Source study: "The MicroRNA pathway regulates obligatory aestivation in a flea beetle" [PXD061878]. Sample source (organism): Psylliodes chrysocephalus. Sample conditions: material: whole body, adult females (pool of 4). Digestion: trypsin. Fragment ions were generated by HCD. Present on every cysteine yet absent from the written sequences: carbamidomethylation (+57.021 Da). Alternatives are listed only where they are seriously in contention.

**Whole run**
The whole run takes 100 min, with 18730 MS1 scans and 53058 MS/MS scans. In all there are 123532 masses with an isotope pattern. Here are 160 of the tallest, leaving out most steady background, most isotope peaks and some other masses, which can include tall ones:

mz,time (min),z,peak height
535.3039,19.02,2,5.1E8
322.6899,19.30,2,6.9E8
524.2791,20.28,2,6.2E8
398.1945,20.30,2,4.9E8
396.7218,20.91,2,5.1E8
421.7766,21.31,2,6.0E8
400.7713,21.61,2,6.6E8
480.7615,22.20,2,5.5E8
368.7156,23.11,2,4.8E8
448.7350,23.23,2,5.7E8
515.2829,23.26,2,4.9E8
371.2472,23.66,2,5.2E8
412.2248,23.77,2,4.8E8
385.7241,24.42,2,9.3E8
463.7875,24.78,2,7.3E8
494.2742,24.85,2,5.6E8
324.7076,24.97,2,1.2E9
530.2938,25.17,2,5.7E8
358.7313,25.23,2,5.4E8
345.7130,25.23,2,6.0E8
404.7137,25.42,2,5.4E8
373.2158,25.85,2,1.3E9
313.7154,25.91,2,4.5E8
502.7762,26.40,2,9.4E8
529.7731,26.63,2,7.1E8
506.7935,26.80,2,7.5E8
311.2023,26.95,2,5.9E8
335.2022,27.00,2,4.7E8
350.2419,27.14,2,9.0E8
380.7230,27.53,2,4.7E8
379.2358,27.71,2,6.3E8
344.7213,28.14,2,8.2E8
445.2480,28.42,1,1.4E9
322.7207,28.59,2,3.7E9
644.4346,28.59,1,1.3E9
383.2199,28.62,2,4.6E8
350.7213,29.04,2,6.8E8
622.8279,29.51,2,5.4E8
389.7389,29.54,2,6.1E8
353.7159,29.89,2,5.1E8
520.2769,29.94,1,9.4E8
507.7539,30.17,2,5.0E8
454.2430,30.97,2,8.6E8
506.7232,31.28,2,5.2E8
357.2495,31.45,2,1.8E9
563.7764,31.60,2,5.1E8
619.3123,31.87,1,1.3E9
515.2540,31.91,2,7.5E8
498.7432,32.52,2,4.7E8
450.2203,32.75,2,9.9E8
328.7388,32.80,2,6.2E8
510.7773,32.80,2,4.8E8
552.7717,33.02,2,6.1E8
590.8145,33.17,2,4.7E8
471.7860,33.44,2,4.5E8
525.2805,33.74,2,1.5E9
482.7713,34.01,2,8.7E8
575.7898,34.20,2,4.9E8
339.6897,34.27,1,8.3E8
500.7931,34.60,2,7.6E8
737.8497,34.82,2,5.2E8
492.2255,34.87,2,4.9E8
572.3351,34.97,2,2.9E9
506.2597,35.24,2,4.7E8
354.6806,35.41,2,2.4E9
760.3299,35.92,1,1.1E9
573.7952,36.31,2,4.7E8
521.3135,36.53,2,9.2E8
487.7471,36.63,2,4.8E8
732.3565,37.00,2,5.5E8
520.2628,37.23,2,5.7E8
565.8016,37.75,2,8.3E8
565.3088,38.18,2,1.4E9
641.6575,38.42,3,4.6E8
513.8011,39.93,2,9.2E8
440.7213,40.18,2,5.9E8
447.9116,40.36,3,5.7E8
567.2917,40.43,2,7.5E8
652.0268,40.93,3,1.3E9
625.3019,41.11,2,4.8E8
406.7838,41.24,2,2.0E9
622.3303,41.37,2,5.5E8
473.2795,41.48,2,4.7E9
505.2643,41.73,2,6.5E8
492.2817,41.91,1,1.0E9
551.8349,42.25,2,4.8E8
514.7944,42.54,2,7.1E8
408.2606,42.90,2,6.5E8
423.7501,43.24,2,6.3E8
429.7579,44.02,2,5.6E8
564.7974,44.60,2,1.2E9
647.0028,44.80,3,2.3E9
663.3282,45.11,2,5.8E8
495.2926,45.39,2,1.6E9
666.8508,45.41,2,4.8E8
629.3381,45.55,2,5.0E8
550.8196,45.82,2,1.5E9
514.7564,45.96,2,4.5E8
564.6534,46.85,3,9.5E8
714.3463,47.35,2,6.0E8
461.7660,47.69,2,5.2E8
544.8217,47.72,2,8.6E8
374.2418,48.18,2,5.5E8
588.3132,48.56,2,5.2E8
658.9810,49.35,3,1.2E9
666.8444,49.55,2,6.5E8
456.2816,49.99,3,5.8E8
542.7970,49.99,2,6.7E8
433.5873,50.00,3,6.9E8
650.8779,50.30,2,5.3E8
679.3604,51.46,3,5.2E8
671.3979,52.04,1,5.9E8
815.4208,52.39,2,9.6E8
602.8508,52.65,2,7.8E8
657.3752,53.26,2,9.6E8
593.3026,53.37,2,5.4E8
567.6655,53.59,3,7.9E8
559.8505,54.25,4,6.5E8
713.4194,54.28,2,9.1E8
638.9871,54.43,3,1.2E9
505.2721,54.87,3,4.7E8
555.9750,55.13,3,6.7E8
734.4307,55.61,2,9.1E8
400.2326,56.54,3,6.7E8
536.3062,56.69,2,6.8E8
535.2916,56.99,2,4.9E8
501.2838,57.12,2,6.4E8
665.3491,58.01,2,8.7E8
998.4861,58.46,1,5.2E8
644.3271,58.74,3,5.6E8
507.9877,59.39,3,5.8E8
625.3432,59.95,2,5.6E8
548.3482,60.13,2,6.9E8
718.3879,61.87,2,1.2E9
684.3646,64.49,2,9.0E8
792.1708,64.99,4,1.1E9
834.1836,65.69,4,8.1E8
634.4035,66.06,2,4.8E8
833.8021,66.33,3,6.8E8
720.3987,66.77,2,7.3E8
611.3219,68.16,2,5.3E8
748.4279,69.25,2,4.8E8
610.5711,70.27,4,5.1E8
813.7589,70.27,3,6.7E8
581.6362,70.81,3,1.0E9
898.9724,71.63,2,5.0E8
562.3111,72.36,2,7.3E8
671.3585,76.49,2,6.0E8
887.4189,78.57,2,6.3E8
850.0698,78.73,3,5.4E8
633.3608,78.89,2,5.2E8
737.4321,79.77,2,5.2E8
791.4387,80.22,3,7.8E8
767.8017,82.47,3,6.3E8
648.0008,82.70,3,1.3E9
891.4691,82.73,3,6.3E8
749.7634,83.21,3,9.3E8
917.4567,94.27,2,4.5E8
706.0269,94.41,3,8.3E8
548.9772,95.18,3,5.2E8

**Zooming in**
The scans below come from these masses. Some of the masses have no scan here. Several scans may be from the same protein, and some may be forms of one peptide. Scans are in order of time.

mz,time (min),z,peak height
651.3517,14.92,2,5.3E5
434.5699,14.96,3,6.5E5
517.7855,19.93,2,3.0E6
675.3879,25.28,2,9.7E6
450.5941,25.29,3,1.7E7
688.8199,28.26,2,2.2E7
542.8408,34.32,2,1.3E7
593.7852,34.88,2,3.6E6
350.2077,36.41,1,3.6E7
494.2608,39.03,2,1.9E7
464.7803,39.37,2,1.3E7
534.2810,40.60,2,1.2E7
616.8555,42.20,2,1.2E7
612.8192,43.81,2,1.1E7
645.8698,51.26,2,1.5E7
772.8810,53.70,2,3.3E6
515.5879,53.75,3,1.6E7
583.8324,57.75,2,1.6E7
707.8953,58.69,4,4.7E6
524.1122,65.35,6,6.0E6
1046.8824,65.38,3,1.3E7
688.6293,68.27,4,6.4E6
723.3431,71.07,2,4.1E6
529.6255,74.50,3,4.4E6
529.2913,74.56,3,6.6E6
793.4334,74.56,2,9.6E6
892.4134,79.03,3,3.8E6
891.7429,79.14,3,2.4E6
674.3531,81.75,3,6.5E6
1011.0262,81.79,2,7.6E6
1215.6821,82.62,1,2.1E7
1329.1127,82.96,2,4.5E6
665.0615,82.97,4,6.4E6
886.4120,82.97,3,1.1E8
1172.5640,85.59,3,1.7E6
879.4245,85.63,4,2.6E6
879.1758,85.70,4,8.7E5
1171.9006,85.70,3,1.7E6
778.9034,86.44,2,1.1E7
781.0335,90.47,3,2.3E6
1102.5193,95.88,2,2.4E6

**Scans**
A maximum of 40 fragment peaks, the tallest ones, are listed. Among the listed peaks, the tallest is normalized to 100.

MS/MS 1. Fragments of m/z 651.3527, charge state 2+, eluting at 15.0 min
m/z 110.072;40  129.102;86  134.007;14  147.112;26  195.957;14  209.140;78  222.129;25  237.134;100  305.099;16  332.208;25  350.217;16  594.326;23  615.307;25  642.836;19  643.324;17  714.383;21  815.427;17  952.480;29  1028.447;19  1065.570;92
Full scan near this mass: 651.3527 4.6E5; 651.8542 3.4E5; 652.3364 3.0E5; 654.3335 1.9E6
Match: HVIHTVGPQGEK (secure, 99%)
From: Macro domain-containing protein (PSYICH_LOCUS12972, A0A9P0D0W4)
Fragment annotation: 110.072: imm. H | 129.102: y1-H2O | 147.112: y1 | 209.140: a2 | 237.134: b2 | 332.208: b3-H2O | 350.217: b3 | 615.307: y6 | 642.836: precursor-NH3++ | 714.383: y7 | 815.427: y8 | 952.480: y9 | 1065.570: y10

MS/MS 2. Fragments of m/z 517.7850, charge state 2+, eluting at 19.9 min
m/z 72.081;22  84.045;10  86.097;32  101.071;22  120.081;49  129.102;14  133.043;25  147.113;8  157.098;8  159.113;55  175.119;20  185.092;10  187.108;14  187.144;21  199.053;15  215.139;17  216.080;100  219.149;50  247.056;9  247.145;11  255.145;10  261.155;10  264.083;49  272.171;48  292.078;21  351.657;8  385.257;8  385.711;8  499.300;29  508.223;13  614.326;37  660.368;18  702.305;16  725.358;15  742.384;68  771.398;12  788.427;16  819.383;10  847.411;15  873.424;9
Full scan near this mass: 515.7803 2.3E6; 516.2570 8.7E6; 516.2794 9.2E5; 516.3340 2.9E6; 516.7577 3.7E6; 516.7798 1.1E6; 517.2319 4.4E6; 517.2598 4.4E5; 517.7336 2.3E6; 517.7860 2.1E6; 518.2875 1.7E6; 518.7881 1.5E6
Match: VFQANTLNK (secure, 99%)
From: FAS1 domain-containing protein (PSYICH_LOCUS11310, A0A9P0D619)
Fragment annotation: 72.081: imm. V | 84.045: imm. Q-NH3 | 86.097: imm. L/I | 101.071: imm. Q | 120.081: imm. F | 129.102: y1-H2O | 147.113: y1 | 219.149: a2 | 247.145: b2 | 261.155: y2 | 385.711: y7-H2O++ | 660.368: y6 | 771.398: y7-NH3 | 788.427: y7
Likely interfering peptide: CMQDNLPR, charge 2, m/z 517.23; its peaks: 175.119: y1 | 272.171: y2 | 292.078: b2 | 385.257: y3 | 499.300: y4 | 614.326: y5 | 742.384: y6 | 873.424: y7

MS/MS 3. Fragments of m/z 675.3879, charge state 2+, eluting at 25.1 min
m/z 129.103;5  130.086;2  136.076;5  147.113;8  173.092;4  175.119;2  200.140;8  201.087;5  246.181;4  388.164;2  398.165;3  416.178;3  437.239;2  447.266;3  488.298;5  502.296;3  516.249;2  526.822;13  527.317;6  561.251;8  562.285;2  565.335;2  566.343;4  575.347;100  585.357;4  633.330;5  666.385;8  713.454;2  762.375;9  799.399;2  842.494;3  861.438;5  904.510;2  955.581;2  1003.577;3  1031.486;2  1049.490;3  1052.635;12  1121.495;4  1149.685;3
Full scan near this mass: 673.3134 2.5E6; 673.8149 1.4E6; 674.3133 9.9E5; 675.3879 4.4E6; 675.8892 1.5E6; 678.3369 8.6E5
Match: EAPPLEKPEIVK (secure, 99%)
From: 40S ribosomal protein S15 (PSYICH_LOCUS1967, A0A9P0G803)
Fragment annotation: 129.103: y1-H2O | 130.086: y1-NH3 | 147.113: y1 | 173.092: a2 | 201.087: b2 | 246.181: y2 | 437.239: internal PPLE | 526.822: y9++ | 565.335: internal PPLEK | 566.343: y10-H2O++ | 575.347: y10++ | 585.357: y5 | 666.385: precursor-H2O++ | 713.454: y6 | 842.494: y7 | 955.581: y8 | 1052.635: y9 | 1149.685: y10

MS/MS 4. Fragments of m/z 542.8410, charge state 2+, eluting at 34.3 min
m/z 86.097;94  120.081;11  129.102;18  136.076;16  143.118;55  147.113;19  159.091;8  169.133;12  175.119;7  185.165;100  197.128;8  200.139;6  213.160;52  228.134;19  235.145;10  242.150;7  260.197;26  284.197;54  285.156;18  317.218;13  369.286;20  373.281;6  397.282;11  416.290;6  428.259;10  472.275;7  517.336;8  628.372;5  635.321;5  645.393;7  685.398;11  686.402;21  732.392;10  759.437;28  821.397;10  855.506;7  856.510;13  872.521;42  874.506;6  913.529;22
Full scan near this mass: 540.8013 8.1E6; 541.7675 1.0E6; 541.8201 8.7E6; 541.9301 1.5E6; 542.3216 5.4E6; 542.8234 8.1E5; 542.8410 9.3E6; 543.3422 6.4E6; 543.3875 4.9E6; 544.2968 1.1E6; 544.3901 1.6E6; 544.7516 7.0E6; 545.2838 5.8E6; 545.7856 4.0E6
Match: LVINQTVGLK (secure, 99%)
From: glutamine--tRNA ligase (PSYICH_LOCUS13446, A0A9P0D3Q3)
Fragment annotation: 86.097: imm. L/I | 129.102: y1-H2O | 147.113: y1 | 185.165: a2 | 200.139: internal IN-CO | 213.160: b2 | 228.134: internal IN | 260.197: y2 | 317.218: y3 | 416.290: y4 | 517.336: y5 | 628.372: y6-NH3 | 645.393: y6 | 759.437: y7 | 872.521: y8

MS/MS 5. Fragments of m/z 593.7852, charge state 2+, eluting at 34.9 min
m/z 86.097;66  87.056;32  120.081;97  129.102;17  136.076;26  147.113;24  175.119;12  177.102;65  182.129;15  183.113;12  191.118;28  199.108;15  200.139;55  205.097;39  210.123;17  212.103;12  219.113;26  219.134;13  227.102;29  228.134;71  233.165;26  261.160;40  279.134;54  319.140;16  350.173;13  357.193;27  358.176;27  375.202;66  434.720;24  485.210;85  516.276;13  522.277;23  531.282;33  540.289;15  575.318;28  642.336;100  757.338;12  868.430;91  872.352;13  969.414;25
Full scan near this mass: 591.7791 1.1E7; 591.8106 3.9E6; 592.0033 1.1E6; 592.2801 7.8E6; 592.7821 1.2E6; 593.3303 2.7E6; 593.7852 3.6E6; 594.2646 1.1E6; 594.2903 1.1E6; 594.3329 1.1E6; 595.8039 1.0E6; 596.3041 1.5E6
Match: GFNPEPSPWR (probable, 90%)
From: glutamine--tRNA ligase (PSYICH_LOCUS13446, A0A9P0D3Q3)
Fragment annotation: 87.056: imm. N | 120.081: imm. F | 175.119: y1 | 177.102: a2 | 205.097: b2 | 319.140: b3 | 434.720: y7++ | 642.336: y5 | 868.430: y7

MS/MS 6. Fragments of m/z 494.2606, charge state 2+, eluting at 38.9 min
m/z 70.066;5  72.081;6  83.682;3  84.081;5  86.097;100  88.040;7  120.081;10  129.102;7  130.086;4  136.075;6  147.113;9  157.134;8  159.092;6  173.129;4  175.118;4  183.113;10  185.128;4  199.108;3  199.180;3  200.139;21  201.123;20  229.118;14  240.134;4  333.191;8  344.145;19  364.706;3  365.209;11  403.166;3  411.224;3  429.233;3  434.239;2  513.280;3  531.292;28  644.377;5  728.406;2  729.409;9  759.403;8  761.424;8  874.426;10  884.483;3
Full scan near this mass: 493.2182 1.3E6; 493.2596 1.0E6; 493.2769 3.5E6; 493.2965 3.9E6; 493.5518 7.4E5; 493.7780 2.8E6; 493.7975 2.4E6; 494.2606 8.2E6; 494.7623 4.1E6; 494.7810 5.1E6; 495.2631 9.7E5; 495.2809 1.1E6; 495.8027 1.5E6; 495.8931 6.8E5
Match: LDDIPTWK (secure, 99%)
From: Macro domain-containing protein (PSYICH_LOCUS12972, A0A9P0D0W4)
Fragment annotation: 70.066: imm. P | 84.081: imm. K-NH3 | 86.097: imm. L/I | 88.040: imm. D | 129.102: y1-H2O | 130.086: y1-NH3 | 147.113: y1 | 159.092: imm. W | 199.108: internal PT | 201.123: a2 | 229.118: b2 | 333.191: y2 | 344.145: b3 | 434.239: y3 | 513.280: y4-H2O | 531.292: y4 | 644.377: y5 | 759.403: y6 | 874.426: y7

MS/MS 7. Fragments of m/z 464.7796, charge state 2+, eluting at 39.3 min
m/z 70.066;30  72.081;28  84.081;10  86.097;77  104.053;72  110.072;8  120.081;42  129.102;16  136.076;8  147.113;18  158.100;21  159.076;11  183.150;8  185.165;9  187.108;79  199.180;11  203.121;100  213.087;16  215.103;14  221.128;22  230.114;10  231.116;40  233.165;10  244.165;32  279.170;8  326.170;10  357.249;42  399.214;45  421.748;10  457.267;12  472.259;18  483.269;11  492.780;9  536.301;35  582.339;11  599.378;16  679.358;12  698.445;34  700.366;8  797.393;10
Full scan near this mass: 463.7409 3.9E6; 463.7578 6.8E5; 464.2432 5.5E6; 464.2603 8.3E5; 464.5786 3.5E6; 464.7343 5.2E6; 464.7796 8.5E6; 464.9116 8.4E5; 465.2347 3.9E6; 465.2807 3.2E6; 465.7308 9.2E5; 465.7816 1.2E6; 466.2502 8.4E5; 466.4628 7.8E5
Match: MVVLEPLK (probable, 95%)
From: glutamine--tRNA ligase (PSYICH_LOCUS13446, A0A9P0D3Q3)
Fragment annotation: 70.066: imm. P | 72.081: imm. V | 84.081: imm. K-NH3 | 86.097: imm. L/I | 104.053: imm. M | 129.102: y1-H2O | 147.113: y1 | 203.121: a2 | 231.116: b2 | 357.249: y3 | 599.378: y5 | 698.445: y6

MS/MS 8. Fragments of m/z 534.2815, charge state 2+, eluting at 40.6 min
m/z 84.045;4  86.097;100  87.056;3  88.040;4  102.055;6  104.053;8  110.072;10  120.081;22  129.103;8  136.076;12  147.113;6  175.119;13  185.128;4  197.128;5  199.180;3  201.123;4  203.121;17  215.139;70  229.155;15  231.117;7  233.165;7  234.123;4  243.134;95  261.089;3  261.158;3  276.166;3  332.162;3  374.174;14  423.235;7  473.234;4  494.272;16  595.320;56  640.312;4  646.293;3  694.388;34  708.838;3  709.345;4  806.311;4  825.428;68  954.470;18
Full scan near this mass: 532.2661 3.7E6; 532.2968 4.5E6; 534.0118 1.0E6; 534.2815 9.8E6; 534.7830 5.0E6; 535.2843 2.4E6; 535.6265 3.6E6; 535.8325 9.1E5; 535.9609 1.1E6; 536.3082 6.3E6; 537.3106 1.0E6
Match: IEMVTAFTR (secure, 99%)
From: Activator of Hsp90 ATPase AHSA1-like N-terminal domain-containing protein (PSYICH_LOCUS10457, A0A9P0D0A2)
Fragment annotation: 84.045: imm. E-H2O | 86.097: imm. L/I | 102.055: imm. E | 104.053: imm. M | 120.081: imm. F | 175.119: y1 | 201.123: internal VT | 203.121: internal MV-CO | 215.139: a2 | 231.117: internal MV | 243.134: b2 | 261.089: internal EM | 276.166: y2 | 332.162: internal MVT | 374.174: b3 | 423.235: y3 | 494.272: y4 | 595.320: y5 | 694.388: y6 | 825.428: y7 | 954.470: y8

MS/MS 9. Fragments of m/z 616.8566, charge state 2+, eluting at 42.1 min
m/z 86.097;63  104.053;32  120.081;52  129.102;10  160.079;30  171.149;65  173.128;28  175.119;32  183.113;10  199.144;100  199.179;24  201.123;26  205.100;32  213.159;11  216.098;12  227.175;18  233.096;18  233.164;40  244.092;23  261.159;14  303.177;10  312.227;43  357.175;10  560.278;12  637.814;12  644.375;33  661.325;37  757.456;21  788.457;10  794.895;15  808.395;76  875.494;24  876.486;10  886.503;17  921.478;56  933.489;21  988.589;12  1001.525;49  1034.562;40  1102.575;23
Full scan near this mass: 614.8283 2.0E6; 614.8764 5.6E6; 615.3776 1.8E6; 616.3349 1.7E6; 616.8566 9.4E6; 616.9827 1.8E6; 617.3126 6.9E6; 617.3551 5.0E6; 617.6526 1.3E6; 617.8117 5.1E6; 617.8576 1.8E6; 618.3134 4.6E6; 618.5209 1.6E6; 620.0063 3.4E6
Match: VVILFTQEQR (secure, 99%)
From: FAS1 domain-containing protein (PSYICH_LOCUS11310, A0A9P0D619)
Fragment annotation: 86.097: imm. L/I | 120.081: imm. F | 171.149: a2 | 175.119: y1 | 199.144: b2 | 199.179: internal IL-CO | 213.159: internal VI | 227.175: internal IL | 233.164: internal LF-CO | 261.159: internal LF | 303.177: y2 | 312.227: b3 | 560.278: y4 | 661.325: y5 | 808.395: y6 | 921.478: y7 | 1034.562: y8
Likely interfering peptide: MTDEINEIIR, charge 2, m/z 617.31; its peaks: 233.096: b2 | 644.375: y5 | 757.456: y6 | 886.503: y7 | 1001.525: y8 | 1102.575: y9

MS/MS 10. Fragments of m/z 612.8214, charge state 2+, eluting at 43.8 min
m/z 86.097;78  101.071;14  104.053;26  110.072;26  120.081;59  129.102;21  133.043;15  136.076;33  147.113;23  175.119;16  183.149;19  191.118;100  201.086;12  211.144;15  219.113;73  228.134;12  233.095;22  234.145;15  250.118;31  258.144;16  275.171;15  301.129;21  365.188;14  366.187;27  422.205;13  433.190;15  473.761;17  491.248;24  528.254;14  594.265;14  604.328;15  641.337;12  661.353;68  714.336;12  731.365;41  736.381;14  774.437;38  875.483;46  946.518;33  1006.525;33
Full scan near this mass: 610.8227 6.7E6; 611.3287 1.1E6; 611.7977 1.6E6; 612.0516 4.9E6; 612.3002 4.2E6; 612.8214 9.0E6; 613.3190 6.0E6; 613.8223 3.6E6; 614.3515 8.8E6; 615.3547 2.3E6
Match: AFMTLGLSEQK (secure, 99%)
From: glutamine--tRNA ligase (PSYICH_LOCUS13446, A0A9P0D3Q3)
Fragment annotation: 86.097: imm. L/I | 101.071: imm. Q | 104.053: imm. M | 120.081: imm. F | 129.102: y1-H2O | 147.113: y1 | 191.118: a2 | 219.113: b2 | 233.095: internal MT | 258.144: y2-NH3 | 275.171: y2 | 433.190: b4-H2O | 491.248: y4 | 604.328: y5 | 661.353: y6 | 774.437: y7 | 875.483: y8 | 1006.525: y9

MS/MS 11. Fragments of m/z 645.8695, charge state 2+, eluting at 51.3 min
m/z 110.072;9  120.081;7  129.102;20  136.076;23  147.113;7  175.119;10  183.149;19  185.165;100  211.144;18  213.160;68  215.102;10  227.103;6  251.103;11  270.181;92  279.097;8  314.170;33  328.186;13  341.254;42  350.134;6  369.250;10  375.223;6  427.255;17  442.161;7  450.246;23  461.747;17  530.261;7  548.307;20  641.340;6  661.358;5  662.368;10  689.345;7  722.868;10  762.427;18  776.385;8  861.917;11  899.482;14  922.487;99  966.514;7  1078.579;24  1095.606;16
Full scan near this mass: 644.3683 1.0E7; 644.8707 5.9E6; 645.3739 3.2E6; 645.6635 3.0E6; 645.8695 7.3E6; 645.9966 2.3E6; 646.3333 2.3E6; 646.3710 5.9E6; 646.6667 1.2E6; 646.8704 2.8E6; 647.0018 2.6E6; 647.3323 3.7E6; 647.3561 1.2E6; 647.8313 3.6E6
Match: VLGVPYSTVLDK (secure, 99%)
From: FAS1 domain-containing protein (PSYICH_LOCUS11310, A0A9P0D619)
Fragment annotation: 129.102: y1-H2O | 136.076: imm. Y | 147.113: y1 | 185.165: a2 | 213.160: b2 | 251.103: internal YS | 270.181: b3 | 328.186: internal VLD | 341.254: a4 | 369.250: b4 | 375.223: y3 | 461.747: y8++ | 661.358: internal PYSTVL | 662.368: y6 | 922.487: y8 | 1078.579: y10

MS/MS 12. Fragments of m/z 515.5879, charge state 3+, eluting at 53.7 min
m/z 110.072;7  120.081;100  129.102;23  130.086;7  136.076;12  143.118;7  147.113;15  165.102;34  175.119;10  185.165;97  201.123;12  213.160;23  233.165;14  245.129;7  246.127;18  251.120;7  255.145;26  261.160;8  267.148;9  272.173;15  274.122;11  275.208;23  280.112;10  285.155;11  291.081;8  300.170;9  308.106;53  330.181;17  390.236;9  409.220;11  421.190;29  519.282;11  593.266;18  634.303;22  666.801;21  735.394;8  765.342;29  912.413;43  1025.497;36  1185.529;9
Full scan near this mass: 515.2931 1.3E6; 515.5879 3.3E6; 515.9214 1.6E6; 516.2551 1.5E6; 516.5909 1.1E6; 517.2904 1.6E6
Match: VIFCLFMDEDKK (secure, 99%)
From: Macro domain-containing protein (PSYICH_LOCUS12972, A0A9P0D0W4)
Fragment annotation: 120.081: imm. F | 129.102: y1-H2O | 130.086: y1-NH3 | 147.113: y1 | 185.165: a2 | 213.160: b2 | 233.165: internal IF-CO | 246.127: internal CL-CO | 261.160: internal IF | 274.122: internal CL | 275.208: y2 | 280.112: internal FC-CO | 308.106: internal FC | 390.236: y3 | 421.190: internal IFC | 519.282: y4 | 593.266: y9++ | 634.303: y5 | 666.801: y10++ | 765.342: y6 | 912.413: y7 | 1025.497: y8 | 1185.529: y9

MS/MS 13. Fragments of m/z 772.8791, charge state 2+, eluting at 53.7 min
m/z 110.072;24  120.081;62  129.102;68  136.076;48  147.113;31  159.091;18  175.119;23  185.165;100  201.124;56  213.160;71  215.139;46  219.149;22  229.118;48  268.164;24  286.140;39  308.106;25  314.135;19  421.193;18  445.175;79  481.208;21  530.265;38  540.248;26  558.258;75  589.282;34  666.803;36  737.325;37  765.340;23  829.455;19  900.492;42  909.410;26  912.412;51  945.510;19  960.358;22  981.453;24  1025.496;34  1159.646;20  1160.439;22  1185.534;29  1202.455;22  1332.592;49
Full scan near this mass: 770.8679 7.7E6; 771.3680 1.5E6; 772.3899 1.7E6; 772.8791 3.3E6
Same neutral mass as scan 12, at another charge and at about the same time. The peaks in common include that scan's b2, y1, y6, y7, y8, y9 and y10++.
Match: VIFCLFMDEDKK (secure, 99%)
From: Macro domain-containing protein (PSYICH_LOCUS12972, A0A9P0D0W4)
Fragment annotation: 120.081: imm. F | 129.102: y1-H2O | 147.113: y1 | 185.165: a2 | 213.160: b2 | 421.193: internal IFC | 666.803: y10++ | 765.340: y6 | 912.412: y7 | 1025.496: y8 | 1185.534: y9 | 1332.592: y10

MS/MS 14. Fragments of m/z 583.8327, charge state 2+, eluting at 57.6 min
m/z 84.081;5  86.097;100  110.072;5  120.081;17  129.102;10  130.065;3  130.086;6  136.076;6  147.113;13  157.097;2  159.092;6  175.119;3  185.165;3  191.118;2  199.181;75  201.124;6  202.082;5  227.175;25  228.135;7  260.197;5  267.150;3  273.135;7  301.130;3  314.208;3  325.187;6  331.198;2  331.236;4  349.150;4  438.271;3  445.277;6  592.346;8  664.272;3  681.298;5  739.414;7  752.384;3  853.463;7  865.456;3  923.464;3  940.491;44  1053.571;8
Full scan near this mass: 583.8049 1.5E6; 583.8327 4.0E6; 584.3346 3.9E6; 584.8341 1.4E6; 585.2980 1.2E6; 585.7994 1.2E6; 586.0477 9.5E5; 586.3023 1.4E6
Match: ILSNFFNAIK (secure, 99%)
From: FAS1 domain-containing protein (PSYICH_LOCUS11310, A0A9P0D619)
Fragment annotation: 84.081: imm. K-NH3 | 86.097: imm. L/I | 120.081: imm. F | 129.102: y1-H2O | 130.086: y1-NH3 | 147.113: y1 | 199.181: a2 | 201.124: internal LS | 202.082: internal SN | 227.175: b2 | 260.197: y2 | 314.208: b3 | 331.236: y3 | 349.150: internal SNF | 445.277: y4 | 592.346: y5 | 739.414: y6 | 853.463: y7 | 923.464: y8-NH3 | 940.491: y8 | 1053.571: y9

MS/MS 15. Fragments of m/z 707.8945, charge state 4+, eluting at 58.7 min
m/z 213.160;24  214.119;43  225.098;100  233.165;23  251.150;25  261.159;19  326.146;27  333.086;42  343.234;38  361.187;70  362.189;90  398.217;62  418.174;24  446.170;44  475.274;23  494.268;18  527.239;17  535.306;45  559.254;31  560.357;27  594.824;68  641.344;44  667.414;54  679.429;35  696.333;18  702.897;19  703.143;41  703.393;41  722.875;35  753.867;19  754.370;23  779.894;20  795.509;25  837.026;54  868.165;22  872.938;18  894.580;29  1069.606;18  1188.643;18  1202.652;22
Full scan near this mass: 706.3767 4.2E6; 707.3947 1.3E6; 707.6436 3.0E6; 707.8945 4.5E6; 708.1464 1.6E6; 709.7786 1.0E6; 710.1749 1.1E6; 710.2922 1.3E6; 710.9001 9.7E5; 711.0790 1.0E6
Match: SHTLFGDGTHTPGVVLAEIVKPNIPVK with an M+2 precursor (probable, 90%)
From: FAS1 domain-containing protein (PSYICH_LOCUS11310, A0A9P0D619)
Fragment annotation: 225.098: b2 | 326.146: b3 | 343.234: y3 | 527.239: b10++ | 667.414: y6 | 702.897: precursor-H2O++++ | 703.143: precursor-NH3++++ | 703.393: precursor-NH3++++ iso1 | 753.867: b15++ | 754.370: b15++ iso1 | 795.509: y7 | 837.026: y16++ | 868.165: y25+++ | 894.580: y8

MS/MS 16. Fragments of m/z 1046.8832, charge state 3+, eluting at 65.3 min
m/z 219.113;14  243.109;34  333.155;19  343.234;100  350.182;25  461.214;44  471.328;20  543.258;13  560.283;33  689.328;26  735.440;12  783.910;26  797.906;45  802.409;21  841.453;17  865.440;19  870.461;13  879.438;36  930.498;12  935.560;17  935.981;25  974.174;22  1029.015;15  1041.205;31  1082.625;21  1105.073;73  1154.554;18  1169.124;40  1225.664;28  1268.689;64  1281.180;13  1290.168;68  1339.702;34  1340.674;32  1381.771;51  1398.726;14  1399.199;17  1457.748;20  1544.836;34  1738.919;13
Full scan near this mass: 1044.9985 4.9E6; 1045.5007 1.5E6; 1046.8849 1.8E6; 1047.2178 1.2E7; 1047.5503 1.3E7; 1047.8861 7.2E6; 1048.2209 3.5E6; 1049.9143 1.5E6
Match: AFNQVEIKPEMIGHYLGEFSLTYKPVK (secure, 99%)
From: 40S ribosomal protein S15 (PSYICH_LOCUS1967, A0A9P0G803)
Fragment annotation: 219.113: b2 | 243.109: internal NQ | 333.155: b3 | 343.234: y3 | 461.214: b4 | 471.328: y4 | 543.258: b5-NH3 | 560.283: b5 | 689.328: b6 | 735.440: y6 | 797.906: b14++ | 802.409: b7 | 841.453: y14++ | 879.438: b15++ | 930.498: b8 | 935.560: y8 | 935.981: b16++ | 1029.015: b18++ | 1041.205: precursor-NH3+++ | 1082.625: y9 | 1105.073: y19++ | 1169.124: y20++ | 1225.664: y21++ | 1268.689: y11 | 1281.180: y22-H2O++ | 1381.771: y12 | 1457.748: b13 | 1544.836: y13 | 1738.919: y15

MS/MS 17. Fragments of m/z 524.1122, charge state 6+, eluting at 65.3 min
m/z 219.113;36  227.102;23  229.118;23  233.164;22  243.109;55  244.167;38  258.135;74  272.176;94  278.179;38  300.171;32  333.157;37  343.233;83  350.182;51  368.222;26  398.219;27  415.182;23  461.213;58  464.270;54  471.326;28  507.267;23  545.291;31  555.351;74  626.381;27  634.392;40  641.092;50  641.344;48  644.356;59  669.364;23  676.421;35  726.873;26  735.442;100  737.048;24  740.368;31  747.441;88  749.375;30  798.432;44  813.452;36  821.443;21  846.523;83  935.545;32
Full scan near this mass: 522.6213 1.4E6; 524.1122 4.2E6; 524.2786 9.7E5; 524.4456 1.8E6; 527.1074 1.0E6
Match: AFNQVEIKPEMIGHYLGEFSLTYKPVK with an M+1 precursor (probable, 90%)
From: 40S ribosomal protein S15 (PSYICH_LOCUS1967, A0A9P0G803)
Fragment annotation: 219.113: b2 | 333.157: b3 | 343.233: y3 | 368.222: y6++ | 461.213: b4 | 471.326: y4 | 634.392: y5 | 735.442: y6 | 737.048: y19+++ | 935.545: y8

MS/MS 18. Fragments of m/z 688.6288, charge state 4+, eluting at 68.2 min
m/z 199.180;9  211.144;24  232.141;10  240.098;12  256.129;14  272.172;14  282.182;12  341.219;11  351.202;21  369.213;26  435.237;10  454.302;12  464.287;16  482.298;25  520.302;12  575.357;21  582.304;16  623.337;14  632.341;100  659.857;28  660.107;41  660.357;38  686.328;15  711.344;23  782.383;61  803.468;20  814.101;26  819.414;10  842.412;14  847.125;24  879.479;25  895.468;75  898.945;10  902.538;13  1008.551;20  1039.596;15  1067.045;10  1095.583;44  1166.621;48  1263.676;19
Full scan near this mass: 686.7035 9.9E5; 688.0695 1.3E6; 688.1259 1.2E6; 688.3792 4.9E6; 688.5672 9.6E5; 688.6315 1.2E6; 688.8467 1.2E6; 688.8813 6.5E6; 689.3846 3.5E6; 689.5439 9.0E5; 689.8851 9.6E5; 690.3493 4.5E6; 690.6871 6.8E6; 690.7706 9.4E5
Match: IPVFRPNVECTNGIIHVIDAPFLK with an M+2 precursor (probable, 85%)
From: FAS1 domain-containing protein (PSYICH_LOCUS11310, A0A9P0D619)
Fragment annotation: 211.144: b2 | 520.302: y9++ | 575.357: y5 | 659.857: y23++++ | 660.107: y23++++ iso1 | 660.357: y23++++ iso2 | 803.468: y7 | 814.101: y21+++ | 847.125: y22+++ | 879.479: y23+++ | 902.538: y8 | 1039.596: y9

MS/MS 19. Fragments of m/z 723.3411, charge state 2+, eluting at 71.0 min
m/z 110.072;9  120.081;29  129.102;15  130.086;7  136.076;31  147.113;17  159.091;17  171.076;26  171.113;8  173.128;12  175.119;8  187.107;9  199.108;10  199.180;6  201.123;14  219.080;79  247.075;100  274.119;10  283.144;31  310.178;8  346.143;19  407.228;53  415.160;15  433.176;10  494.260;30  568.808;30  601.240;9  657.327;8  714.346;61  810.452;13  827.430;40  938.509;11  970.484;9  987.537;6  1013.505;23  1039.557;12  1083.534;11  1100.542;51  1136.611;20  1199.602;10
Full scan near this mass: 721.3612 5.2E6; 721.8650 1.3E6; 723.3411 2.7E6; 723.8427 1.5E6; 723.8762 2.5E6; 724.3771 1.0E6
Match: DMVSWLGYSPYK (secure, 99%)
From: glutamine--tRNA ligase (PSYICH_LOCUS13446, A0A9P0D3Q3)
Fragment annotation: 129.102: y1-H2O | 130.086: y1-NH3 | 136.076: imm. Y | 147.113: y1 | 159.091: imm. W | 171.113: internal LG | 187.107: internal VS | 219.080: a2 | 247.075: b2 | 274.119: internal SW | 310.178: y2 | 346.143: b3 | 407.228: y3 | 415.160: b4-H2O | 433.176: b4 | 494.260: y4 | 601.240: b5-H2O | 657.327: y5 | 714.346: y6 | 827.430: y7 | 1013.505: y8 | 1100.542: y9 | 1199.602: y10

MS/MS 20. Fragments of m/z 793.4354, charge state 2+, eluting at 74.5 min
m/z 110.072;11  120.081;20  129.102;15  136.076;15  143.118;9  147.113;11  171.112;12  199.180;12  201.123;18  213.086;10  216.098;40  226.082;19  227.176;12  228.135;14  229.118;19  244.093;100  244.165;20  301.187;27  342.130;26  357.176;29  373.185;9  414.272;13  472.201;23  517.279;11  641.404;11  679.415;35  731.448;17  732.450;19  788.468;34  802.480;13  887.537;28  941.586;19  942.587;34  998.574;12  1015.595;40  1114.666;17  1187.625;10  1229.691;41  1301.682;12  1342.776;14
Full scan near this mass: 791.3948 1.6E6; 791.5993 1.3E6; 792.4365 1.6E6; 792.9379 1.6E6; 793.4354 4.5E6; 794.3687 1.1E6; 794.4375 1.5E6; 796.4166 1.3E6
Match: NEIDVQVFNLLGPK (secure, 99%)
From: glutamine--tRNA ligase (PSYICH_LOCUS13446, A0A9P0D3Q3)
Fragment annotation: 120.081: imm. F | 129.102: y1-H2O | 143.118: internal LG-CO | 147.113: y1 | 171.112: internal LG | 199.180: internal LL-CO | 201.123: internal ID-CO | 216.098: a2 | 226.082: b2-H2O | 227.176: internal LL | 228.135: internal VQ | 229.118: internal ID | 244.093: b2 | 244.165: y2 | 301.187: y3 | 357.176: b3 | 414.272: y4 | 472.201: b4 | 641.404: y6 | 788.468: y7 | 887.537: y8 | 998.574: y9-NH3 | 1015.595: y9 | 1114.666: y10 | 1229.691: y11 | 1342.776: y12

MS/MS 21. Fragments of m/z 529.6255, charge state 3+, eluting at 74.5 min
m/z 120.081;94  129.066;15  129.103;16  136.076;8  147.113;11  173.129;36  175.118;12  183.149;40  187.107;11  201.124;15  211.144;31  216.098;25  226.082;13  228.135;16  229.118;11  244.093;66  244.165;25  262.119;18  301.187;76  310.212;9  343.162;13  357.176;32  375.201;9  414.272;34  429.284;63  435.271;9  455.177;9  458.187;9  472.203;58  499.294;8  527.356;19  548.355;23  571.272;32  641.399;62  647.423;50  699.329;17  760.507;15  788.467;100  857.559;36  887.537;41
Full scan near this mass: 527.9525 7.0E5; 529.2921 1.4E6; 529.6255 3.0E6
Match: NEIDVQVFNLLGPK with an M+1 precursor (secure, 99%)
From: glutamine--tRNA ligase (PSYICH_LOCUS13446, A0A9P0D3Q3)
Fragment annotation: 120.081: imm. F | 129.103: y1-H2O | 147.113: y1 | 201.124: internal ID-CO | 216.098: a2 | 226.082: b2-H2O | 228.135: internal VQ | 229.118: internal ID | 244.093: b2 | 244.165: y2 | 262.119: internal FN | 301.187: y3 | 343.162: internal DVQ | 357.176: b3 | 375.201: internal QVF | 414.272: y4 | 455.177: b4-NH3 | 472.203: b4 | 527.356: y5 | 571.272: b5 | 641.399: y6 | 699.329: b6 | 788.467: y7 | 887.537: y8

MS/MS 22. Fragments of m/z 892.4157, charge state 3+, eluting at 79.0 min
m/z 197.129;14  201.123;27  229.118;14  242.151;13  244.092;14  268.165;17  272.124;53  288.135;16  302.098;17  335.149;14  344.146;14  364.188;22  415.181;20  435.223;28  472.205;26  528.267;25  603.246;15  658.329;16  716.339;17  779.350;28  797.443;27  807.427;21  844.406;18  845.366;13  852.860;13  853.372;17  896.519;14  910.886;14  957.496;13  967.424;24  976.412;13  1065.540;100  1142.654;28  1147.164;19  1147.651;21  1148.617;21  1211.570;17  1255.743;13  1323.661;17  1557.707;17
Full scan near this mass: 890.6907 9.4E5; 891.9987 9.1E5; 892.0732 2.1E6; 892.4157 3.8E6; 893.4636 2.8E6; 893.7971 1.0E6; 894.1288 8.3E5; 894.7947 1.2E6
Match: GVDLDQLLDM(ox)PNEQLMELMHCR with an M+2 precursor (probable, 90%)
From: 40S ribosomal protein S15 (PSYICH_LOCUS1967, A0A9P0G803)
Fragment annotation: 272.124: b3 | 335.149: y2 | 344.146: internal DLD | 472.205: y3 | 603.246: y4 | 716.339: y5 | 779.350: y12++ | 845.366: y6 | 852.860: y13++ | 976.412: y7 | 1557.707: y12

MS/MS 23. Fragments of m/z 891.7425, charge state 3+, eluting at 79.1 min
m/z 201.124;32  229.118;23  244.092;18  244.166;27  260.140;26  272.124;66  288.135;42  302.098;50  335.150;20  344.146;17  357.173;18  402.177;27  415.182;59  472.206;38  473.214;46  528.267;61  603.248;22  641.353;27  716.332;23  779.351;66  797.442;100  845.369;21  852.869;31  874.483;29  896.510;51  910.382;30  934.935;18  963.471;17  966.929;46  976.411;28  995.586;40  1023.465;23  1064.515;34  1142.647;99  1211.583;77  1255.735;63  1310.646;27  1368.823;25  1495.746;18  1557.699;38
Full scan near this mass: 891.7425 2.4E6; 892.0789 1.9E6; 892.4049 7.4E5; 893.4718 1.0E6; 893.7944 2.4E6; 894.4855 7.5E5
Match: GVDLDQLLDM(ox)PNEQLMELMHCR (secure, 99%)
From: 40S ribosomal protein S15 (PSYICH_LOCUS1967, A0A9P0G803)
Fragment annotation: 272.124: b3 | 335.150: y2 | 344.146: internal DLD | 357.173: internal LDQ | 472.206: y3 | 603.248: y4 | 716.332: y5 | 779.351: y12++ | 845.369: y6 | 852.869: y13++ | 910.382: y14++ | 966.929: y15++ | 976.411: y7 | 1023.465: y16++ | 1557.699: y12

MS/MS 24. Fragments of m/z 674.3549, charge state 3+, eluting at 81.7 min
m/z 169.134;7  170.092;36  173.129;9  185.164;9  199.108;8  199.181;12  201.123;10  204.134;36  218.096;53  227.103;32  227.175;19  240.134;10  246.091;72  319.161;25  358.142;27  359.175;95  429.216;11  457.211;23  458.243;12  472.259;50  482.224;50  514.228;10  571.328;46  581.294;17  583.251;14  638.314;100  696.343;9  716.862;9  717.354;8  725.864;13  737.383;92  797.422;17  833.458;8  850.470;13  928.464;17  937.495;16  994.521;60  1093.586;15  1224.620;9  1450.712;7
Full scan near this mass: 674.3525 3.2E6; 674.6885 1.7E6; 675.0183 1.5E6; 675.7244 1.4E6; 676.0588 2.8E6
Match: NMIIVPEMVGSIVGVYN(deam)GK (secure, 99%)
From: 40S ribosomal protein S15 (PSYICH_LOCUS1967, A0A9P0G803)
Fragment annotation: 173.129: internal SI-CO | 199.108: internal PE-CO | 199.181: internal II-CO | 201.123: internal SI | 204.134: y2 | 218.096: a2 | 227.103: internal PE | 227.175: internal II | 246.091: b2 | 319.161: y3 | 358.142: internal PEM | 359.175: b3 | 457.211: internal VPEM | 472.259: b4 | 482.224: y4 | 571.328: b5 | 581.294: y5 | 638.314: y6 | 716.862: y14-H2O++ | 717.354: y14-NH3++ | 725.864: y14++ | 737.383: y7 | 797.422: b7 | 850.470: y8 | 928.464: b8 | 937.495: y9 | 994.521: y10 | 1093.586: y11 | 1224.620: y12 | 1450.712: y14

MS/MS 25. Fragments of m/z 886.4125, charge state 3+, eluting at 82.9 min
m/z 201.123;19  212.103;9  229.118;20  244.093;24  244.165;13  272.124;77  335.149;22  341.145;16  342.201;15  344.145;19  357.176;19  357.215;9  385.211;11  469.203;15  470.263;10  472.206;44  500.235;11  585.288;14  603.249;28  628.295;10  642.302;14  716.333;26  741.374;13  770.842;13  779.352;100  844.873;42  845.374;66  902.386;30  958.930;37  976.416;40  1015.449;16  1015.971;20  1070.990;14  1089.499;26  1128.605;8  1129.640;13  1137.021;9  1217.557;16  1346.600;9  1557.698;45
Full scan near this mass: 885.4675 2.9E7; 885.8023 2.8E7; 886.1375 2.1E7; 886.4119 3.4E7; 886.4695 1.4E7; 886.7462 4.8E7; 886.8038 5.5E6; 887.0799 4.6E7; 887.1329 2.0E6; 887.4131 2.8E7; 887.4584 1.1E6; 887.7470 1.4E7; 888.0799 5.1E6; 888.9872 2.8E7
Compared with scan 23, this peptide measures about 15.99 Da lighter. Recurring here: scan 23's y2, y3, y4, y5, y6, y7, y12 and y12++. Shifted by that mass, divided by the ion's charge: scan 23's y13++ to 844.873, y14++ to 902.386, y15++ to 958.930.
Match: GVDLDQLLDMPNEQLMELMHCR (secure, 99%)
From: 40S ribosomal protein S15 (PSYICH_LOCUS1967, A0A9P0G803)
Fragment annotation: 201.123: internal DL-CO | 212.103: internal PN | 229.118: internal DL | 244.093: internal DQ | 272.124: b3 | 335.149: y2 | 341.145: internal PNE | 342.201: internal LLD | 344.145: internal DLD | 357.176: internal LDQ | 357.215: a4 | 385.211: b4 | 469.203: internal PNEQ | 470.263: internal LDQL | 472.206: y3 | 500.235: b5 | 603.249: y4 | 628.295: b6 | 716.333: y5 | 741.374: b7 | 770.842: y12-NH3++ | 779.352: y12++ | 844.873: y13++ | 845.374: y6 | 902.386: y14++ | 958.930: y15++ | 976.416: y7 | 1070.990: y17-NH3++ | 1089.499: y8 | 1137.021: y18++ | 1217.557: y9 | 1346.600: y10 | 1557.698: y12

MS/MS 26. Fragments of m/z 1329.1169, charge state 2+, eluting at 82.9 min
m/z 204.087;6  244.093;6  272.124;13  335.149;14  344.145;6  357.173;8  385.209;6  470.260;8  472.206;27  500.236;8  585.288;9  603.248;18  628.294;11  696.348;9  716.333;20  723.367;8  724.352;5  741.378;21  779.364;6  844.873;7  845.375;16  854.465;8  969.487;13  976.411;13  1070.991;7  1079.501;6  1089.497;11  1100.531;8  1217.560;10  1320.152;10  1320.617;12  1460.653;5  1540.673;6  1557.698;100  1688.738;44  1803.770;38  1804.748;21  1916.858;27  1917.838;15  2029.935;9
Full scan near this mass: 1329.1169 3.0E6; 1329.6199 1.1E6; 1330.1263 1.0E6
Same neutral mass as scan 25, in a different charge state and at about the same time. Shared peaks include that scan's y4, y5, y6, y7, y8, y9, y12 and y13++.
Match: GVDLDQLLDMPNEQLMELMHCR (secure, 99%)
From: 40S ribosomal protein S15 (PSYICH_LOCUS1967, A0A9P0G803)
Fragment annotation: 244.093: internal DQ | 272.124: b3 | 335.149: y2 | 344.145: internal DLD | 385.209: b4 | 470.260: internal LDQL | 472.206: y3 | 500.236: b5 | 603.248: y4 | 628.294: b6 | 716.333: y5 | 723.367: b7-H2O | 724.352: b7-NH3 | 741.378: b7 | 844.873: y13++ | 845.375: y6 | 854.465: b8 | 969.487: b9 | 976.411: y7 | 1070.991: y17-NH3++ | 1079.501: y17++ | 1089.497: y8 | 1100.531: b10 | 1217.560: y9 | 1460.653: y11 | 1540.673: y12-NH3 | 1557.698: y12 | 1688.738: y13 | 1803.770: y14 | 1916.858: y15 | 2029.935: y16

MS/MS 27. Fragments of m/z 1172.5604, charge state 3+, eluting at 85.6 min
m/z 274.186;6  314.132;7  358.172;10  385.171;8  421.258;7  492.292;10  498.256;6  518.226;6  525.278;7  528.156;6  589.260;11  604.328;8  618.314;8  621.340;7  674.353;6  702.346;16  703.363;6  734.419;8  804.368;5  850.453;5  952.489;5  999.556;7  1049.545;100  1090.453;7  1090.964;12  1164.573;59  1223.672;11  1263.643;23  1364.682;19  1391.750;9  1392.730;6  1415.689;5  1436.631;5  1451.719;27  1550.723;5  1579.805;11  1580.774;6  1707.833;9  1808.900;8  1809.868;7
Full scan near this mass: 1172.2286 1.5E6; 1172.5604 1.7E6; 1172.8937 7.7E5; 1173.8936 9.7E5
Match: GFPSEAINNFCAQLGVTGAQSTVDPSMLEAFVR with an M+2 precursor (outside chance, 30%); GFPSEAINN(deam)FCAQLGVTGAQSTVDPSMLEAFVR with an M+1 precursor (outside chance, 25%); GFPSEAIN(deam)NFCAQLGVTGAQSTVDPSMLEAFVR with an M+1 precursor (outside chance, 20%); GFPSEAINNFCAQLGVTGAQ(deam)STVDPSMLEAFVR with an M+1 precursor (outside chance, 15%)
The extra dalton could be deamidation or an isotope peak.
From: glutamine--tRNA ligase (PSYICH_LOCUS13446, A0A9P0D3Q3)
Fragment annotation for the first candidate: 274.186: y2 | 314.132: internal PSE | 358.172: internal TGAQ | 385.171: internal PSEA | 421.258: y3 | 492.292: y4 | 498.256: internal PSEAI | 518.226: b5 | 525.278: y9++ | 589.260: b6 | 621.340: y5 | 674.353: a7 | 702.346: b7 | 734.419: y6 | 952.489: y8 | 1049.545: y9 | 1164.573: y10 | 1263.643: y11 | 1364.682: y12 | 1436.631: b13 | 1451.719: y13 | 1579.805: y14 | 1707.833: y16 | 1808.900: y17

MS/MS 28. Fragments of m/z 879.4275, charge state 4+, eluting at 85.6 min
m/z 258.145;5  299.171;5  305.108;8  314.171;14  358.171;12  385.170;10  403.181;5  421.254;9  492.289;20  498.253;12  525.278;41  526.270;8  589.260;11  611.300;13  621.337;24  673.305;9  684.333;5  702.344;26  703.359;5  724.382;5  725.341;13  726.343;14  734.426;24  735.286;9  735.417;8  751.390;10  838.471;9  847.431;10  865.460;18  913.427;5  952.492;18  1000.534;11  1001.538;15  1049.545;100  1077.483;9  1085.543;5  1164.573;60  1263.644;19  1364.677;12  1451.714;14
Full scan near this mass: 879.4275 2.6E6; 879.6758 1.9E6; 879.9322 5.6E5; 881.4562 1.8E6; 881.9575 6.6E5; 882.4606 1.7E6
Match: GFPSEAINNFCAQLGVTGAQSTVDPSMLEAFVR with an M+1 precursor (probable, 85%)
From: glutamine--tRNA ligase (PSYICH_LOCUS13446, A0A9P0D3Q3)
Fragment annotation: 258.145: internal GVT | 299.171: internal AIN | 314.171: internal EAI | 358.171: internal TGAQ | 385.170: internal PSEA | 403.181: internal STVD | 421.254: y3 | 492.289: y4 | 498.253: internal PSEAI | 525.278: y9++ | 589.260: b6 | 621.337: y5 | 684.333: b7-H2O | 702.344: b7 | 734.426: y6 | 865.460: y7 | 952.492: y8 | 1049.545: y9 | 1077.483: b10 | 1164.573: y10 | 1263.644: y11 | 1364.677: y12 | 1451.714: y13

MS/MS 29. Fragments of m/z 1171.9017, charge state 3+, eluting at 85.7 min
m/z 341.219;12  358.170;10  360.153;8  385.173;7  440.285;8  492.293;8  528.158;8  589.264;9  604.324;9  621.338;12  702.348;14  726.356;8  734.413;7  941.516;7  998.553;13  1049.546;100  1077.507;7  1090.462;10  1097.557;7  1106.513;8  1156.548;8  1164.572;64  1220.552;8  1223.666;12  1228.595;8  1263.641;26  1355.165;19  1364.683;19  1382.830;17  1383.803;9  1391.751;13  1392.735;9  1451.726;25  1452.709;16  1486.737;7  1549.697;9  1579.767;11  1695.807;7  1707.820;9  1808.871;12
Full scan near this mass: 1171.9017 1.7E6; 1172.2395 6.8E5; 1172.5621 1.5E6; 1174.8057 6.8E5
Match: GFPSEAINNFCAQLGVTGAQSTVDPSMLEAFVR (probable, 90%)
From: glutamine--tRNA ligase (PSYICH_LOCUS13446, A0A9P0D3Q3)
Fragment annotation: 358.170: internal TGAQ | 385.173: internal PSEA | 492.293: y4 | 589.264: b6 | 621.338: y5 | 702.348: b7 | 726.356: y13++ | 734.413: y6 | 1049.546: y9 | 1077.507: b10 | 1164.572: y10 | 1263.641: y11 | 1364.683: y12 | 1451.726: y13 | 1549.697: b14 | 1579.767: y14 | 1707.820: y16 | 1808.871: y17

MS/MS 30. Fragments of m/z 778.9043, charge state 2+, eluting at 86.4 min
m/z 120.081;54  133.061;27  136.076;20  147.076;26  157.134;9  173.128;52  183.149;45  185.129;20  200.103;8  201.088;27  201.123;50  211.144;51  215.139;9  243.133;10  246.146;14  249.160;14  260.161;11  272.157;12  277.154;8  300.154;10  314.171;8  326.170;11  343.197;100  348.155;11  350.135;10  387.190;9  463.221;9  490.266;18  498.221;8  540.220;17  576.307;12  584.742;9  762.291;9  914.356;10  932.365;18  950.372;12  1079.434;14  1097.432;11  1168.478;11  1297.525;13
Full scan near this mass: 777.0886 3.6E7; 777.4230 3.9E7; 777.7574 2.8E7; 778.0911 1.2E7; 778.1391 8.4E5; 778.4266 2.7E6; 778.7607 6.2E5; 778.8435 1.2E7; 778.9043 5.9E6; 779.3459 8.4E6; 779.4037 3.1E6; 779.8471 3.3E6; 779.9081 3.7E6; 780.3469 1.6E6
Match: IYEGLLQSYFPLN (secure, 99%)
From: Macro domain-containing protein (PSYICH_LOCUS12972, A0A9P0D0W4)
Fragment annotation: 120.081: imm. F | 133.061: y1 | 136.076: imm. Y | 246.146: y2 | 249.160: a2 | 277.154: b2 | 300.154: internal EGL | 326.170: y3-NH3 | 343.197: y3 | 350.135: internal YEG | 463.221: b4 | 490.266: y4 | 576.307: b5

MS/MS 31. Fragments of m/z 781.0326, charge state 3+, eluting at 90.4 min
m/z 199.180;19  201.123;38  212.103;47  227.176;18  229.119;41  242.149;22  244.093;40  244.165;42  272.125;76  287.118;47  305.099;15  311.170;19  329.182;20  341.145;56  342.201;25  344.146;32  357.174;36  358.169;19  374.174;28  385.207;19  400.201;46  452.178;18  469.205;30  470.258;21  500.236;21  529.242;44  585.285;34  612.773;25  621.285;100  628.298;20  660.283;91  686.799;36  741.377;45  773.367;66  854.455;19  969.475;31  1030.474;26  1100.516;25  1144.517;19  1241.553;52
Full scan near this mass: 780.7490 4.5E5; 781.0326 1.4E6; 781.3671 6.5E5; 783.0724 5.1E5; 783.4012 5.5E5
Against scan 25, this peptide measures about 316.14 Da lighter. Shared peaks include that scan's b3, b4, b5, b6 and b7. Shifted by that mass: that scan's y5 to 400.201 (y3 here), y6 to 529.242 (y4 here), y7 to 660.283 (y5 here), y8 to 773.367 (y6 here), y10 to 1030.474 (y8 here).
Match: GVDLDQLLDMPNEQLMELMH (secure, 99%)
From: 40S ribosomal protein S15 (PSYICH_LOCUS1967, A0A9P0G803)
Fragment annotation: 199.180: internal LL-CO | 201.123: internal DL-CO | 212.103: internal PN | 227.176: internal LL | 229.119: internal DL | 242.149: internal QL | 244.093: internal DQ | 272.125: b3 | 287.118: y2 | 341.145: internal PNE | 342.201: internal LLD | 344.146: internal DLD | 357.174: internal LDQ | 374.174: internal LME | 385.207: b4 | 400.201: y3 | 469.205: internal PNEQ | 470.258: internal LDQL | 500.236: b5 | 529.242: y4 | 612.773: y10-NH3++ | 621.285: y10++ | 628.298: b6 | 660.283: y5 | 686.799: y11++ | 741.377: b7 | 773.367: y6 | 854.455: b8 | 969.475: b9 | 1030.474: y8 | 1100.516: b10 | 1144.517: y9 | 1241.553: y10

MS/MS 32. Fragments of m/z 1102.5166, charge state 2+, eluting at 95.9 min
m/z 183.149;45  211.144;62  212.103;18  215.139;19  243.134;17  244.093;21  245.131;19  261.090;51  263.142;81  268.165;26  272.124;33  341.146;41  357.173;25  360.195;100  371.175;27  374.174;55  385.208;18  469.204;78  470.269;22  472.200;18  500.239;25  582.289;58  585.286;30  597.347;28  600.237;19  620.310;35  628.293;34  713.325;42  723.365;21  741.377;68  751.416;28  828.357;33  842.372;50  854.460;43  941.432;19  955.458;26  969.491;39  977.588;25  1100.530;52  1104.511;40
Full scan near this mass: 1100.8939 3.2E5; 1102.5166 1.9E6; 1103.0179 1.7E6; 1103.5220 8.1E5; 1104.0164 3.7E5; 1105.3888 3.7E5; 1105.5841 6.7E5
Against scan 31, the neutral mass is about 137.06 Da lighter. The peaks in common include scan 31's b3, b4, b5, b6, b7, b8, b9 and b10. Shifted by that mass: scan 31's y3 to 263.142 (y2 here), y10 to 1104.511 (y9 here).
Match: GVDLDQLLDMPNEQLMELM (secure, 99%)
From: 40S ribosomal protein S15 (PSYICH_LOCUS1967, A0A9P0G803)
Fragment annotation: 245.131: y2-H2O | 263.142: y2 | 272.124: b3 | 341.146: internal PNE | 374.174: y3-H2O | 385.208: b4 | 469.204: internal PNEQ | 472.200: internal DLDQ | 500.239: b5 | 582.289: internal PNEQL | 628.293: b6 | 713.325: internal PNEQLM | 723.365: b7-H2O | 741.377: b7 | 854.460: b8 | 969.491: b9 | 1100.530: b10 | 1104.511: y9

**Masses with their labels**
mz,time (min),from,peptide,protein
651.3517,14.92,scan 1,HVIHTVGPQGEK,Macro domain-containing protein (A0A9P0D0W4)
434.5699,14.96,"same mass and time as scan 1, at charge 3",HVIHTVGPQGEK,Macro domain-containing protein (A0A9P0D0W4)
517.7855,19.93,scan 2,VFQANTLNK,FAS1 domain-containing protein (A0A9P0D619)
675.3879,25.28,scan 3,EAPPLEKPEIVK,40S ribosomal protein S15 (A0A9P0G803)
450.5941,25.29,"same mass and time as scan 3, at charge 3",EAPPLEKPEIVK,40S ribosomal protein S15 (A0A9P0G803)
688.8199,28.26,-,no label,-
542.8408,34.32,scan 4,LVINQTVGLK,glutamine--tRNA ligase (A0A9P0D3Q3)
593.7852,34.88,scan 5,GFNPEPSPWR,glutamine--tRNA ligase (A0A9P0D3Q3)
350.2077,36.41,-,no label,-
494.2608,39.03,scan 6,LDDIPTWK,Macro domain-containing protein (A0A9P0D0W4)
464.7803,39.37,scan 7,MVVLEPLK,glutamine--tRNA ligase (A0A9P0D3Q3)
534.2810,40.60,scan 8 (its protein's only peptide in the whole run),IEMVTAFTR,Activator of Hsp90 ATPase AHSA1-like N-terminal domain-containing protein (A0A9P0D0A2) (rests on one peptide)
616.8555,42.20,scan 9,VVILFTQEQR,FAS1 domain-containing protein (A0A9P0D619)
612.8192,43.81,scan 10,AFMTLGLSEQK,glutamine--tRNA ligase (A0A9P0D3Q3)
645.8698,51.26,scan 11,VLGVPYSTVLDK,FAS1 domain-containing protein (A0A9P0D619)
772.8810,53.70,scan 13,VIFCLFMDEDKK,Macro domain-containing protein (A0A9P0D0W4)
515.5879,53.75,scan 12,VIFCLFMDEDKK,Macro domain-containing protein (A0A9P0D0W4)
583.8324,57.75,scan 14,ILSNFFNAIK,FAS1 domain-containing protein (A0A9P0D619)
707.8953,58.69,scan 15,SHTLFGDGTHTPGVVLAEIVKPNIPVK with an M+2 precursor,FAS1 domain-containing protein (A0A9P0D619)
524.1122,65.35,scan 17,AFNQVEIKPEMIGHYLGEFSLTYKPVK with an M+1 precursor,40S ribosomal protein S15 (A0A9P0G803)
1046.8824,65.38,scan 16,AFNQVEIKPEMIGHYLGEFSLTYKPVK,40S ribosomal protein S15 (A0A9P0G803)
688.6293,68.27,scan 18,IPVFRPNVECTNGIIHVIDAPFLK with an M+2 precursor,FAS1 domain-containing protein (A0A9P0D619)
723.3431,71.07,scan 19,DMVSWLGYSPYK,glutamine--tRNA ligase (A0A9P0D3Q3)
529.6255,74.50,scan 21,NEIDVQVFNLLGPK with an M+1 precursor,glutamine--tRNA ligase (A0A9P0D3Q3)
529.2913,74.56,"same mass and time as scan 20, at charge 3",NEIDVQVFNLLGPK,glutamine--tRNA ligase (A0A9P0D3Q3)
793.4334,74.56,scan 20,NEIDVQVFNLLGPK,glutamine--tRNA ligase (A0A9P0D3Q3)
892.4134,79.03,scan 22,GVDLDQLLDM(ox)PNEQLMELMHCR with an M+2 precursor,40S ribosomal protein S15 (A0A9P0G803)
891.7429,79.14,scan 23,GVDLDQLLDM(ox)PNEQLMELMHCR,40S ribosomal protein S15 (A0A9P0G803)
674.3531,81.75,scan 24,NMIIVPEMVGSIVGVYN(deam)GK,40S ribosomal protein S15 (A0A9P0G803)
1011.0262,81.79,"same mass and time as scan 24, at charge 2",NMIIVPEMVGSIVGVYN(deam)GK,40S ribosomal protein S15 (A0A9P0G803)
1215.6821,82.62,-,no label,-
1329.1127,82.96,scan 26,GVDLDQLLDMPNEQLMELMHCR,40S ribosomal protein S15 (A0A9P0G803)
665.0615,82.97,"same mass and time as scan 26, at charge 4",GVDLDQLLDMPNEQLMELMHCR,40S ribosomal protein S15 (A0A9P0G803)
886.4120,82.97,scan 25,GVDLDQLLDMPNEQLMELMHCR,40S ribosomal protein S15 (A0A9P0G803)
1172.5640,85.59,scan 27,GFPSEAINNFCAQLGVTGAQSTVDPSMLEAFVR with an M+2 precursor (uncertain),glutamine--tRNA ligase (A0A9P0D3Q3)
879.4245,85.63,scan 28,GFPSEAINNFCAQLGVTGAQSTVDPSMLEAFVR with an M+1 precursor,glutamine--tRNA ligase (A0A9P0D3Q3)
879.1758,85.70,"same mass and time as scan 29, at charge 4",GFPSEAINNFCAQLGVTGAQSTVDPSMLEAFVR,glutamine--tRNA ligase (A0A9P0D3Q3)
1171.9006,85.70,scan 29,GFPSEAINNFCAQLGVTGAQSTVDPSMLEAFVR,glutamine--tRNA ligase (A0A9P0D3Q3)
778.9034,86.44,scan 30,IYEGLLQSYFPLN,Macro domain-containing protein (A0A9P0D0W4)
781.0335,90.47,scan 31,GVDLDQLLDMPNEQLMELMH,40S ribosomal protein S15 (A0A9P0G803)
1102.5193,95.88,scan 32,GVDLDQLLDMPNEQLMELM,40S ribosomal protein S15 (A0A9P0G803)

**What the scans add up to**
- Scans 1, 6, 12, 13 and 30: 4 peptides of Macro domain-containing protein (PSYICH_LOCUS12972, A0A9P0D0W4). These scans cover residues 28-35, 135-146 and 208-232 of its 232 residues.
- Scans 2, 9, 11, 14, 15 and 18: 6 peptides of FAS1 domain-containing protein (PSYICH_LOCUS11310, A0A9P0D619). These scans cover residues 124-133, 143-169, 243-252, 324-332, 378-389 and 529-552 of its 579 residues.
- Scans 3, 16, 17, 22, 23, 24, 25, 26, 31 and 32: 6 peptides of 40S ribosomal protein S15 (PSYICH_LOCUS1967, A0A9P0G803). These scans cover residues 22-43, 69-80 and 85-130 of its 148 residues.
- Scans 4, 5, 7, 10, 19, 20, 21, 27, 28 and 29: 7 peptides of glutamine--tRNA ligase (PSYICH_LOCUS13446, A0A9P0D3Q3). These scans cover residues 11-21, 167-180, 319-330, 366-375, 525-557, 568-575 and 758-767 of its 772 residues.